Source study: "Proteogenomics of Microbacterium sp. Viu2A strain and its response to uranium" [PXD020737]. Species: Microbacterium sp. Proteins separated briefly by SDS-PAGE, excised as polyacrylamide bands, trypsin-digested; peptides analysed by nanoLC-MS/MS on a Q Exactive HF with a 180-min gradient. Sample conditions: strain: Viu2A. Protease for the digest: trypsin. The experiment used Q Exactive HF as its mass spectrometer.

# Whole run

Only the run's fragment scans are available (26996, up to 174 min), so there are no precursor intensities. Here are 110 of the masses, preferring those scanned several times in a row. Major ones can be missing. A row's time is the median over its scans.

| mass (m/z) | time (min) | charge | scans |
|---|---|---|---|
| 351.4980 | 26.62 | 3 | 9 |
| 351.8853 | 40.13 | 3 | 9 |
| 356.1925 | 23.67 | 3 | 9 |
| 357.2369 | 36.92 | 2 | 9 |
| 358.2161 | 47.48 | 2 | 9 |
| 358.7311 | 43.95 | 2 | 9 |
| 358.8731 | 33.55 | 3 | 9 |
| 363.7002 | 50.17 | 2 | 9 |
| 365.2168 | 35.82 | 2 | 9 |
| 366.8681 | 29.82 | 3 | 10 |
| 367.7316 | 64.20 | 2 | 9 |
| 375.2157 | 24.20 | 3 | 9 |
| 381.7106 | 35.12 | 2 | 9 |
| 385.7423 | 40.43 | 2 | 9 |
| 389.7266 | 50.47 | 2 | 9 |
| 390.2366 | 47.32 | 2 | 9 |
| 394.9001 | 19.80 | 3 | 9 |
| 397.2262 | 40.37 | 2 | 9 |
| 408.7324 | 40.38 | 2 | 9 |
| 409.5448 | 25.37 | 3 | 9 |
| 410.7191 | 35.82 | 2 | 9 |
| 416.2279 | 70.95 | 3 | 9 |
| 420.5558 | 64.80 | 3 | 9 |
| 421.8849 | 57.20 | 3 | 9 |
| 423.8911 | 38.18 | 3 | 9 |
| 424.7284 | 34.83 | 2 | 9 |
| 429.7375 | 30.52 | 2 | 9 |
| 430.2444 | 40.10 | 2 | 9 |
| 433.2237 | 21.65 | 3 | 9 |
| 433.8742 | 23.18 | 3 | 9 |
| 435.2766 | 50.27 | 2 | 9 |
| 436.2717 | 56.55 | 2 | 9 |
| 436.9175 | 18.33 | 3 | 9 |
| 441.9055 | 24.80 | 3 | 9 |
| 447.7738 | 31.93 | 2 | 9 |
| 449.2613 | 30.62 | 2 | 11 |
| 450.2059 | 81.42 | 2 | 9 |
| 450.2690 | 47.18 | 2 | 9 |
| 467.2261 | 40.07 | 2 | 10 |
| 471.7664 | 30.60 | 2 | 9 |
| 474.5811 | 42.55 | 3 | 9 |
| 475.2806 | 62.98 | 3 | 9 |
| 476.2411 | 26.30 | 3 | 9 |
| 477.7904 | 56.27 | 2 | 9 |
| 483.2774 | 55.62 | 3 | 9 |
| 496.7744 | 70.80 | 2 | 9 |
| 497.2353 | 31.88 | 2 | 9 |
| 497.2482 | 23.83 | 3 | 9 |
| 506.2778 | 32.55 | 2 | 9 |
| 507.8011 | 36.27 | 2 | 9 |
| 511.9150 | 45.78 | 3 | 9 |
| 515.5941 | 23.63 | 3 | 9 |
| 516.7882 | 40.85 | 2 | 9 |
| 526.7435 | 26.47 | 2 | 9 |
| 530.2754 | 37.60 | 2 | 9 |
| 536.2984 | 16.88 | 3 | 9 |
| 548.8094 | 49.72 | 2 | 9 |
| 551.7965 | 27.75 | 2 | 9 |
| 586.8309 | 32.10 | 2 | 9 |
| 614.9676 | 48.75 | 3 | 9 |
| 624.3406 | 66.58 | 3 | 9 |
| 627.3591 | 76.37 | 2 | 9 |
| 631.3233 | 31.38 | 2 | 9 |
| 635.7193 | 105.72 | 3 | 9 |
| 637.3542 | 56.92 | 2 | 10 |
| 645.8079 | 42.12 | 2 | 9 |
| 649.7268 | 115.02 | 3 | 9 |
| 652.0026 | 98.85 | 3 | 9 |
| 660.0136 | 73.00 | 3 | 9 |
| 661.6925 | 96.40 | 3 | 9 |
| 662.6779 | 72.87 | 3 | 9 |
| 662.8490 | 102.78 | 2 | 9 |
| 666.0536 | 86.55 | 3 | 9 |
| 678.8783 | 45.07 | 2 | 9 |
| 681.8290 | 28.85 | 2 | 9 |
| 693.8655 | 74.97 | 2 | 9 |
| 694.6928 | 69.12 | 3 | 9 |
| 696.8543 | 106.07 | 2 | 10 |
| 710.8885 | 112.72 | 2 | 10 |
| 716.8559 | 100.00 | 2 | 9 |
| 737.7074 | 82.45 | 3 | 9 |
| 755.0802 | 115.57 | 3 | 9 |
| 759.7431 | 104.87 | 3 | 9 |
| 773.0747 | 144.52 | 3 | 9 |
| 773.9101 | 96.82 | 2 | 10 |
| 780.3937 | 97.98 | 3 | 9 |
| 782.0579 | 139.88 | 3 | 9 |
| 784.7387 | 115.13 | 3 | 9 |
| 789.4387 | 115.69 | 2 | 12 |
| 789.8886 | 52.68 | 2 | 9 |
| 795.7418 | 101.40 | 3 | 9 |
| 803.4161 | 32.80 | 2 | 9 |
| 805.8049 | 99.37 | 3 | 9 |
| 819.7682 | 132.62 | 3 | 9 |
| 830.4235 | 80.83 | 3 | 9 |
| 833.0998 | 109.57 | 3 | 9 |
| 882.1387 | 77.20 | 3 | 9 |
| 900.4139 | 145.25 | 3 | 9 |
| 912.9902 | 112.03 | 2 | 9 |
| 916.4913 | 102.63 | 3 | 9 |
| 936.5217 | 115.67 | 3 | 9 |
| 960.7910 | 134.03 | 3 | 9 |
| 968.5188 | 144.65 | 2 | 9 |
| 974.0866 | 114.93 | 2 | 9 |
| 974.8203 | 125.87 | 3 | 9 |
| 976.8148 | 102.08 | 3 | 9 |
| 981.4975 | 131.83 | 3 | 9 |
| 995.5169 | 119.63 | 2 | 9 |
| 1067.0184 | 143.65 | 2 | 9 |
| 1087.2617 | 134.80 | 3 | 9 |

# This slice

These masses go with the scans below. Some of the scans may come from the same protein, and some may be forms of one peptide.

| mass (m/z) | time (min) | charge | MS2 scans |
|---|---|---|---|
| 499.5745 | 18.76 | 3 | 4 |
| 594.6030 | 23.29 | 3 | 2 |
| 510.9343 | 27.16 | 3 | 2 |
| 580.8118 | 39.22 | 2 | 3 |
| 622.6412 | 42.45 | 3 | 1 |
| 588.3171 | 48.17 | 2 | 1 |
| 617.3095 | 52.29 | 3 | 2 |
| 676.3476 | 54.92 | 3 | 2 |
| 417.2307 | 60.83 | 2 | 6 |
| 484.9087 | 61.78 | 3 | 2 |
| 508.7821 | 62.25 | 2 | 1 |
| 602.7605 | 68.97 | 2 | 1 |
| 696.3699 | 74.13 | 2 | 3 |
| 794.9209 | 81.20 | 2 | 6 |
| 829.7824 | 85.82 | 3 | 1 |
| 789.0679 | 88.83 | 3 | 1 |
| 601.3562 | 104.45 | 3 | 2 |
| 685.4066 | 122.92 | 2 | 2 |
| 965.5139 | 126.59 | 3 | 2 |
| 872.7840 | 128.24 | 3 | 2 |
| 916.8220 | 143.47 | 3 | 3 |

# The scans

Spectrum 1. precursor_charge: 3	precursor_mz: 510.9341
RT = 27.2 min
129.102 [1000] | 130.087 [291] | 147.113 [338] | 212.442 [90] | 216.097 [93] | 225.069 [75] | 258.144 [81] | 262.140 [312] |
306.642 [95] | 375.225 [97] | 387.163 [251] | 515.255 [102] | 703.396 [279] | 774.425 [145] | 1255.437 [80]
Annotated peaks: y(1) = 147.113, y(2) = 262.140, y(3) = 375.225, y(6) = 703.396, y(7) = 774.425, b(3) = 387.163, b(4) = 515.255, y(1)-H2O = 129.102, y(1)-NH3 = 130.087, b(5)-NH3^2 = 306.642, int(SQ) = 216.097
Best match: RDDKNQASQLLDK
Chance of being right: 99%
Protein: DNA topoisomerase (ATP-hydrolyzing) (F6W70_08895, A0AAD3X5T5, Microbacterium maritypicum)

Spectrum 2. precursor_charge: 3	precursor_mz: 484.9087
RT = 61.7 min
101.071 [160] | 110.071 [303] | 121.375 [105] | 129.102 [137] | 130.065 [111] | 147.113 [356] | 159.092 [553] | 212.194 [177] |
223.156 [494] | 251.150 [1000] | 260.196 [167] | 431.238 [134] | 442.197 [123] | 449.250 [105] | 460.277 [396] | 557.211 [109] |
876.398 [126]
Annotated peaks: y(1) = 147.113, y(2) = 260.196, y(4) = 460.277, y(7) = 876.398, b(2) = 251.150, b(4) = 449.250, y(1)-H2O = 129.102, b(4)-H2O = 431.238, a(2) = 223.156, immonium Q = 101.071, immonium H = 110.071, immonium W = 159.092
Best match: HIPTQDDWAELK
Chance of being right: 99%
Protein: Ribonucleoside-diphosphate reductase (nrdE, A0AAJ5VEI5, Microbacterium maritypicum)

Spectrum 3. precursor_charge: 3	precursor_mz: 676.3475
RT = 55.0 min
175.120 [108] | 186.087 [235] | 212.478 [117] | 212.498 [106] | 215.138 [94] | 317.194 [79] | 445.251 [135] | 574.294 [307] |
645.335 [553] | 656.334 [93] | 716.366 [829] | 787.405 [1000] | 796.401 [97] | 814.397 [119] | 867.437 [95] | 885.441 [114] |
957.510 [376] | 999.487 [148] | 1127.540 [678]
Annotated peaks: y(1) = 175.120, y(3) = 317.194, y(4) = 445.251, y(5) = 574.294, y(6) = 645.335, y(7) = 716.366, y(8) = 787.405, y(10) = 957.510, b(6) = 656.334, b(8) = 814.397, b(9) = 885.441, b(10) = 999.487, b(12) = 1127.540, b(8)-H2O = 796.401, b(9)-H2O = 867.437, int(AN) = 186.087
Best match: RPVTSDASANAGLAAAEQAAR
Chance of being right: 99%
Protein: DUF4177 domain-containing protein (NMQ05_13905, A0ACD4B435, Microbacterium maritypicum)

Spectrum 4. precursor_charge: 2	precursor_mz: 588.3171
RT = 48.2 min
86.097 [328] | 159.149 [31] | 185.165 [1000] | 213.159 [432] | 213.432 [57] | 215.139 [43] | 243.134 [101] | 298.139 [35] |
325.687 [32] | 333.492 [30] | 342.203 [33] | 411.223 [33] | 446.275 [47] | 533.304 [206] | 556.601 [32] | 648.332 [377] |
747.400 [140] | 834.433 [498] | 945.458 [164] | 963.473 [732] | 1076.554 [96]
Annotated peaks: y(4) = 446.275, y(5) = 533.304, y(6) = 648.332, y(7) = 747.400, y(8) = 834.433, y(9) = 963.473, y(10) = 1076.554, b(2) = 213.159, b(3) = 342.203, y(9)-H2O = 945.458, b(4)-H2O = 411.223, a(2) = 185.165, int(LE-CO) = 215.139, int(LE) = 243.134, immonium L/I = 86.097
Best match: VLESVDSSIAR
Chance of being right: 99%
Protein: 3-hydroxyacyl-CoA dehydrogenase family protein (PWF71_05105, A0AAJ6AQP4, Microbacterium maritypicum)

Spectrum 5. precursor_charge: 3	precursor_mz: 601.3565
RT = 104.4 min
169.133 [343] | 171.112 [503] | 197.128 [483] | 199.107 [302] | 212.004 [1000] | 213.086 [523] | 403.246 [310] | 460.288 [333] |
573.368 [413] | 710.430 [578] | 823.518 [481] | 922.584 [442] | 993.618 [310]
Annotated peaks: y(4) = 460.288, y(5) = 573.368, y(6) = 710.430, y(7) = 823.518, y(8) = 922.584, y(9) = 993.618, b(2) = 197.128, a(2) = 169.133, int(AV) = 171.112, int(PT) = 199.107, int(PD) = 213.086
Best match: VPTPDVSLAVLHLTIAR
Chance of being right: 90%
Protein: Glyceraldehyde-3-phosphate dehydrogenase (F6W70_04825, A0AAD3ZZN4, Microbacterium maritypicum)

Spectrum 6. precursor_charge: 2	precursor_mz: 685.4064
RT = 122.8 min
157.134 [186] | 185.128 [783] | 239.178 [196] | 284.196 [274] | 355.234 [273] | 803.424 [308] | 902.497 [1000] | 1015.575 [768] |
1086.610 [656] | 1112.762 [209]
Annotated peaks: y(7) = 803.424, y(8) = 902.497, y(9) = 1015.575, y(10) = 1086.610, b(2) = 185.128, b(3) = 284.196, b(4) = 355.234, a(2) = 157.134
Best match: LAVALVEEIISGR
Chance of being right: 90%
Protein: Ribonucleoside-diphosphate reductase (nrdE, A0AAJ5VEI5, Microbacterium maritypicum)

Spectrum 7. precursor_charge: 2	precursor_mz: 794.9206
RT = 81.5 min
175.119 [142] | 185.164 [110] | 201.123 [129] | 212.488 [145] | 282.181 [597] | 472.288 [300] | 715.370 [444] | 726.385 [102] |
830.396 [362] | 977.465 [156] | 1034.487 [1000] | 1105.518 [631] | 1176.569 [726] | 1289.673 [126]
Annotated peaks: y(1) = 175.119, y(4) = 472.288, y(7) = 715.370, y(8) = 830.396, y(9) = 977.465, y(10) = 1034.487, y(11) = 1105.518, y(12) = 1176.569, b(2) = 201.123, b(3)-H2O = 282.181
Best match: VTVIAAGFDGGEPSLR
Chance of being right: 99%
Protein: Cell division protein FtsZ (ftsZ, A0ACD4BA80, Microbacterium maritypicum)

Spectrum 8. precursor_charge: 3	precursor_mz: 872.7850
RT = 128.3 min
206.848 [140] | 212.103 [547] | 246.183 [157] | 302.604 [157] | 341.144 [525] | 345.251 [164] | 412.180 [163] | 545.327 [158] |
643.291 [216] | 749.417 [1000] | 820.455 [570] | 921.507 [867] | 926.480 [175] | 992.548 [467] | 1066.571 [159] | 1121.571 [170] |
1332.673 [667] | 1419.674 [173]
Annotated peaks: y(2) = 246.183, y(3) = 345.251, y(5) = 545.327, y(7) = 749.417, y(8) = 820.455, y(9) = 921.507, y(10) = 992.548, y(11) = 1121.571, y(13) = 1332.673, b(9) = 926.480, int(PN) = 212.103, int(PNE) = 341.144, int(PNEA) = 412.180
Best match: AVIGDLDELASLSPNEATAGFAEVVK
Chance of being right: 90%
Protein: 3-dehydroquinate synthase (aroB, A0AAD3ZZV6, Microbacterium maritypicum)

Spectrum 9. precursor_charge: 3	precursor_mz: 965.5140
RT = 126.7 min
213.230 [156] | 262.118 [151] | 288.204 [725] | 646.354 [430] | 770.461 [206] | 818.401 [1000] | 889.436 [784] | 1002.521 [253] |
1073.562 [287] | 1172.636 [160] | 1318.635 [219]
Annotated peaks: y(2) = 288.204, y(6) = 646.354, y(8) = 818.401, y(9) = 889.436, y(10) = 1002.521, y(11) = 1073.562, y(12) = 1172.636, b(8) = 770.461
Best match: VTVAVGSRPGADALLDEAVALAGDSGVDLR
Chance of being right: 90%
Protein: Universal stress protein (NMQ05_14305, A0ACD4B3Q7, Microbacterium maritypicum)

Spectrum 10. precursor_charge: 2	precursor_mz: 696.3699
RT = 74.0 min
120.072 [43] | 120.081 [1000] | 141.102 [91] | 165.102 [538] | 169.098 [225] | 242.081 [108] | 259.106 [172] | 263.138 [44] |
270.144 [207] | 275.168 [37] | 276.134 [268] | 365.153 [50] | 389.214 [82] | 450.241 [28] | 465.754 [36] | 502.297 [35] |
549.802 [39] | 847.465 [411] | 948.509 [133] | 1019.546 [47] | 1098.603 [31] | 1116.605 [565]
Annotated peaks: y(3) = 275.168, y(4) = 389.214, y(5) = 502.297, y(8) = 847.465, y(9) = 948.509, y(10) = 1019.546, y(11) = 1116.605, b(2) = 276.134, y(9)-H2O^2 = 465.754, y(11)-H2O = 1098.603, y(11)-H2O^2 = 549.802, b(2)-NH3 = 259.106, int(PA-CO) = 141.102, int(PA) = 169.098, int(PAT) = 270.144, immonium F = 120.081
Best match: FQPATPTFLNAGK
Chance of being right: 99%
Protein: Ribonucleoside-diphosphate reductase (nrdE, A0AAJ5VEI5, Microbacterium maritypicum)

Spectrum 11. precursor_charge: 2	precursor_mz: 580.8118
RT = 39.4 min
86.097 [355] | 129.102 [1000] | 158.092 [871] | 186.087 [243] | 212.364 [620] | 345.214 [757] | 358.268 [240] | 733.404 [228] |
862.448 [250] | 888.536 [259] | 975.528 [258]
Annotated peaks: y(3) = 345.214, y(7) = 733.404, y(8) = 862.448, y(9) = 975.528, b(2) = 186.087, y(1)-H2O = 129.102, a(2) = 158.092, immonium L/I = 86.097
Best match: NALESSTLPTK
Chance of being right: 90%
Protein: DNA topoisomerase (ATP-hydrolyzing) (F6W70_08895, A0AAD3X5T5, Microbacterium maritypicum)

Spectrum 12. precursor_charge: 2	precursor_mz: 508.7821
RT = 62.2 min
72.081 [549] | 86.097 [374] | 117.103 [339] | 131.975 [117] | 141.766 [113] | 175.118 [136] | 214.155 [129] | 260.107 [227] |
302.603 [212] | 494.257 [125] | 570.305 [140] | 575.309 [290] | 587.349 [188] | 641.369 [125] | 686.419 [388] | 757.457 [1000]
Annotated peaks: y(1) = 175.118, y(5) = 587.349, y(6) = 686.419, y(7) = 757.457, b(2) = 260.107, immonium V = 72.081, immonium L/I = 86.097
Best match: VC(cam)AVDIALR
Chance of being right: 99%
Protein: DNA topoisomerase (ATP-hydrolyzing) (F6W70_08895, A0AAD3X5T5, Microbacterium maritypicum)

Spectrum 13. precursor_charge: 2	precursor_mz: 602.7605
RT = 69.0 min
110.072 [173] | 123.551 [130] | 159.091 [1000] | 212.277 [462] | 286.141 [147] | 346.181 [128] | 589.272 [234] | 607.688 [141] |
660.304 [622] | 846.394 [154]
Annotated peaks: y(3) = 346.181, y(6) = 589.272, y(7) = 660.304, y(8) = 846.394, immonium W = 159.091
Best match: DGWWAGADGNR
Chance of being right: 90%
Protein: Colicin import membrane protein (MLI01_28600, A0A4Y4B7Y1, Microbacterium maritypicum)

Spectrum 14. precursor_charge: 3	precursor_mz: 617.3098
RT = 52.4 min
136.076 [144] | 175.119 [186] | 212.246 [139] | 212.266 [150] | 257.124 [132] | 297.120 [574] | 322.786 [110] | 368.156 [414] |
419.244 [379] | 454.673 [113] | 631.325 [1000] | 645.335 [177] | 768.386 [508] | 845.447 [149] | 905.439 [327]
Annotated peaks: y(1) = 175.119, y(3) = 419.244, y(5) = 631.325, y(6) = 768.386, y(7) = 905.439, b(3) = 257.124, b(4)-NH3 = 297.120, b(5)-NH3 = 368.156, immonium Y = 136.076
Best match: QGAGAVYLNAHHPDIMR
Chance of being right: 90%
Protein: Ribonucleoside-diphosphate reductase (nrdE, A0AAJ5VEI5, Microbacterium maritypicum)

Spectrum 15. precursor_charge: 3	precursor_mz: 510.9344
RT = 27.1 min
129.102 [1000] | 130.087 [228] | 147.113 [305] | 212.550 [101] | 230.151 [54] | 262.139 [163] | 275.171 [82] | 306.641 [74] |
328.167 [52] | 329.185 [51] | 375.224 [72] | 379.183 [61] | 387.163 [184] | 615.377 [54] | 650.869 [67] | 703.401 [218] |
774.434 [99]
The same precursor as scan 1 and at about the same time. Recurring here: scan 1's b(3), y(1), y(2), y(3), y(6) and y(7).
Annotated peaks: y(1) = 147.113, y(2) = 262.139, y(3) = 375.224, y(6) = 703.401, y(7) = 774.434, b(3) = 387.163, b(6)^2 = 379.183, y(1)-H2O = 129.102, y(1)-NH3 = 130.087, b(5)-NH3^2 = 306.641
Best match: RDDKNQASQLLDK
Chance of being right: 99%
Protein: DNA topoisomerase (ATP-hydrolyzing) (F6W70_08895, A0AAD3X5T5, Microbacterium maritypicum)

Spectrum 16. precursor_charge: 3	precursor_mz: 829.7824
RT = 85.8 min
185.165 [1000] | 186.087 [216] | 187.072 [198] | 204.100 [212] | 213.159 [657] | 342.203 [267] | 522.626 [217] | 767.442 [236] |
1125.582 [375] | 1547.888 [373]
Annotated peaks: y(2) = 204.100, y(10) = 1125.582, y(14) = 1547.888, b(2) = 213.159, b(3) = 342.203, y(2)-H2O = 186.087, y(2)-NH3 = 187.072, a(2) = 185.165
Best match: VLEVM(ox)AGSHPIVLPERPEVTLQG
Chance of being right: 60%
Protein: Glyceraldehyde-3-phosphate dehydrogenase (F6W70_04825, A0AAD3ZZN4, Microbacterium maritypicum), if the peptide is right

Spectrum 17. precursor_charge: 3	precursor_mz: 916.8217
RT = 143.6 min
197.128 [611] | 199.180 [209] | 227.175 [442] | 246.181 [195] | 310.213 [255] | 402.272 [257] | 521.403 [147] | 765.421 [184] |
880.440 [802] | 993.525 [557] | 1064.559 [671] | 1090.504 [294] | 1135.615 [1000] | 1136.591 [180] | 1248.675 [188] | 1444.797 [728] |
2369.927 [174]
Annotated peaks: y(2) = 246.181, y(4) = 402.272, y(7) = 765.421, y(8) = 880.440, y(9) = 993.525, y(10) = 1064.559, y(11) = 1135.615, y(12) = 1248.675, y(14) = 1444.797, b(2) = 227.175, b(11) = 1090.504, a(2) = 199.180, int(PV) = 197.128, int(PVL) = 310.213
Best match: ILSAASC(cam)TTNAITPVLAAIDEAYGVVK
Chance of being right: 90%
Protein: Glyceraldehyde-3-phosphate dehydrogenase (F6W70_04825, A0AAD3ZZN4, Microbacterium maritypicum)

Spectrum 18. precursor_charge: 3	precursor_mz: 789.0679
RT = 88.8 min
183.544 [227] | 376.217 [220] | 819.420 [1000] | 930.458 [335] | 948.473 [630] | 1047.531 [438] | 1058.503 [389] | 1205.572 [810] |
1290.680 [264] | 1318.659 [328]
Annotated peaks: y(4) = 376.217, y(9) = 819.420, y(10) = 948.473, y(11) = 1047.531, b(9) = 1058.503, b(10) = 1205.572, b(11) = 1318.659, y(10)-H2O = 930.458
Best match: TNEVERSELFIVEGDSALGTAK
Chance of being right: 90%
Protein: DNA topoisomerase (ATP-hydrolyzing) (F6W70_08895, A0AAD3X5T5, Microbacterium maritypicum)

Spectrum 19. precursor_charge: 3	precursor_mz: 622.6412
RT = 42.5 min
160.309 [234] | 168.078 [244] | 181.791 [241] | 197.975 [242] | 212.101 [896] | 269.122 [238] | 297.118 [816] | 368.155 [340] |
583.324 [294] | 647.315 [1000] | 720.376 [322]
Annotated peaks: b(7) = 647.315, y(5)-CH4SO = 583.324, y(6)-CH4SO = 720.376, b(2)-H2O = 168.078, b(4)-NH3 = 297.118, b(5)-NH3 = 368.155
Best match: QGAGAVYLNAHHPDIM(ox)R
Chance of being right: 60%
Protein: Ribonucleoside-diphosphate reductase (nrdE, A0AAJ5VEI5, Microbacterium maritypicum), if the peptide is right

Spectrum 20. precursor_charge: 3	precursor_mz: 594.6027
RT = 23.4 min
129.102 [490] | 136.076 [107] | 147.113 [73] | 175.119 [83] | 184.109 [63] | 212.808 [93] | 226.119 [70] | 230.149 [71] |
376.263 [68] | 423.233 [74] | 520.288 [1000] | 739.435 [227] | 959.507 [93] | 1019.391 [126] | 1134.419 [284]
Annotated peaks: y(1) = 175.119, y(3) = 423.233, y(4) = 520.288, b(9) = 1019.391, b(10) = 1134.419
Best match: SDETRDAEDDKPFTR
Chance of being right: 90%
Protein: Phosphatidate cytidylyltransferase (F6W70_07740, A0AAD3X7T6, Microbacterium maritypicum)

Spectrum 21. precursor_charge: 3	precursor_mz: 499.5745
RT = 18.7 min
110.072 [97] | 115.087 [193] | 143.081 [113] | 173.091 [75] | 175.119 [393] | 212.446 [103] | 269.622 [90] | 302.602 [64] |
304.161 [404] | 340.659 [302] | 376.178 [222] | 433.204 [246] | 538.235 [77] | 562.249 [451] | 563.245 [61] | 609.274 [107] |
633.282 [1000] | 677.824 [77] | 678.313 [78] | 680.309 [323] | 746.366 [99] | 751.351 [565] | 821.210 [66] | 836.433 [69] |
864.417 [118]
Annotated peaks: y(1) = 175.119, y(2) = 304.161, y(3) = 433.204, y(4) = 562.249, y(5) = 633.282, y(6) = 746.366, y(11)^2 = 677.824, b(2) = 143.081, b(6) = 680.309, b(6)^2 = 340.659, b(7) = 751.351, b(7)^2 = 376.178, a(2) = 115.087, int(HRED) = 538.235, immonium H = 110.072
Best match: AAHREDALAEEQ(deam)R
Chance of being right: 99%
Protein: Colicin import membrane protein (MLI01_28600, A0A4Y4B7Y1, Microbacterium maritypicum)

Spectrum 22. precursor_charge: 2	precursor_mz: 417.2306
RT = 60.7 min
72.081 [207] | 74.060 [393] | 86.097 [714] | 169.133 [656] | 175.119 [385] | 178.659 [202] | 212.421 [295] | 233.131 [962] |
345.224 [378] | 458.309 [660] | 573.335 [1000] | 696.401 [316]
Annotated peaks: y(1) = 175.119, y(3) = 345.224, y(4) = 458.309, y(5) = 573.335, a(2) = 233.131, immonium L/I = 86.097
Best match: M(ox)IDLGLR
Chance of being right: 50%
Alternatives: M(ox)IDIGIR [50%]
The I/L forms fit the peaks equally well.
Protein: Cell division protein FtsZ (ftsZ, A0ACD4BA80, Microbacterium maritypicum)

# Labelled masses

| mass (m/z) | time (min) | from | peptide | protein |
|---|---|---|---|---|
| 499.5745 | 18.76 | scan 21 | AAHREDALAEEQ(deam)R | Colicin import membrane protein (A0A4Y4B7Y1) |
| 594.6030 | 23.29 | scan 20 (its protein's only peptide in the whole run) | SDETRDAEDDKPFTR | Phosphatidate cytidylyltransferase (A0AAD3X7T6) (rests on one peptide) |
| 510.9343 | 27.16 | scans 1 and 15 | RDDKNQASQLLDK | DNA topoisomerase (ATP-hydrolyzing) (A0AAD3X5T5) |
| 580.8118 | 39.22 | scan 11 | NALESSTLPTK | DNA topoisomerase (ATP-hydrolyzing) (A0AAD3X5T5) |
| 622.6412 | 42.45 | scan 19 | QGAGAVYLNAHHPDIM(ox)R (uncertain) | nrdE, if the peptide is right |
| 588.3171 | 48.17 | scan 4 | VLESVDSSIAR | 3-hydroxyacyl-CoA dehydrogenase family protein (A0AAJ6AQP4) |
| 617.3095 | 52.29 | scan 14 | QGAGAVYLNAHHPDIMR | nrdE |
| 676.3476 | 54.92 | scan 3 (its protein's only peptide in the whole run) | RPVTSDASANAGLAAAEQAAR | DUF4177 domain-containing protein (A0ACD4B435) (rests on one peptide) |
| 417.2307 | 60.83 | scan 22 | M(ox)IDLGLR (I or L uncertain) | ftsZ |
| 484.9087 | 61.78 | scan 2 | HIPTQDDWAELK | nrdE |
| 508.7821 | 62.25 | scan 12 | VC(cam)AVDIALR | DNA topoisomerase (ATP-hydrolyzing) (A0AAD3X5T5) |
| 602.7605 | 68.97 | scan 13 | DGWWAGADGNR | Colicin import membrane protein (A0A4Y4B7Y1) |
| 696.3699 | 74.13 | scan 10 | FQPATPTFLNAGK | nrdE |
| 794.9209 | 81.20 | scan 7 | VTVIAAGFDGGEPSLR | ftsZ |
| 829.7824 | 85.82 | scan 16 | VLEVM(ox)AGSHPIVLPERPEVTLQG (uncertain) | Glyceraldehyde-3-phosphate dehydrogenase (A0AAD3ZZN4), if the peptide is right |
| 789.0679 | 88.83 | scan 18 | TNEVERSELFIVEGDSALGTAK | DNA topoisomerase (ATP-hydrolyzing) (A0AAD3X5T5) |
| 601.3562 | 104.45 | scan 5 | VPTPDVSLAVLHLTIAR | Glyceraldehyde-3-phosphate dehydrogenase (A0AAD3ZZN4) |
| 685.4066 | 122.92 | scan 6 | LAVALVEEIISGR | nrdE |
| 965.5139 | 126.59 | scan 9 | VTVAVGSRPGADALLDEAVALAGDSGVDLR | Universal stress protein (A0ACD4B3Q7) |
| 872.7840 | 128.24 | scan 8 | AVIGDLDELASLSPNEATAGFAEVVK | aroB |
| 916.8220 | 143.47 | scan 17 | ILSAASC(cam)TTNAITPVLAAIDEAYGVVK | Glyceraldehyde-3-phosphate dehydrogenase (A0AAD3ZZN4) |

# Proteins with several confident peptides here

- Scans 1, 11, 12, 15 and 18: 4 peptides of DNA topoisomerase (ATP-hydrolyzing) (F6W70_08895, A0AAD3X5T5, Microbacterium maritypicum). These scans cover residues 306-314, 424-436, 458-468 and 474-495 of its 707 residues.
- Scans 2, 6, 10 and 14: 4 peptides of Ribonucleoside-diphosphate reductase (nrdE, A0AAJ5VEI5, Microbacterium maritypicum). These scans cover residues 146-171, 254-270 and 559-570 of its 714 residues. Scan 19 may belong here too.
- Scans 5 and 17: 2 peptides of Glyceraldehyde-3-phosphate dehydrogenase (F6W70_04825, A0AAD3ZZN4, Microbacterium maritypicum). These scans cover residues 279-305 and 367-383 of its 482 residues. Scan 16 may belong here too.
- Scans 7 and 22: 2 peptides of Cell division protein FtsZ (ftsZ, A0ACD4BA80, Microbacterium maritypicum). These scans cover residues 27-33 and 305-320 of its 380 residues.
- Scans 13 and 21: 2 peptides of Colicin import membrane protein (MLI01_28600, A0A4Y4B7Y1, Microbacterium maritypicum). These scans cover residues 94-104 and 167-179 of its 295 residues.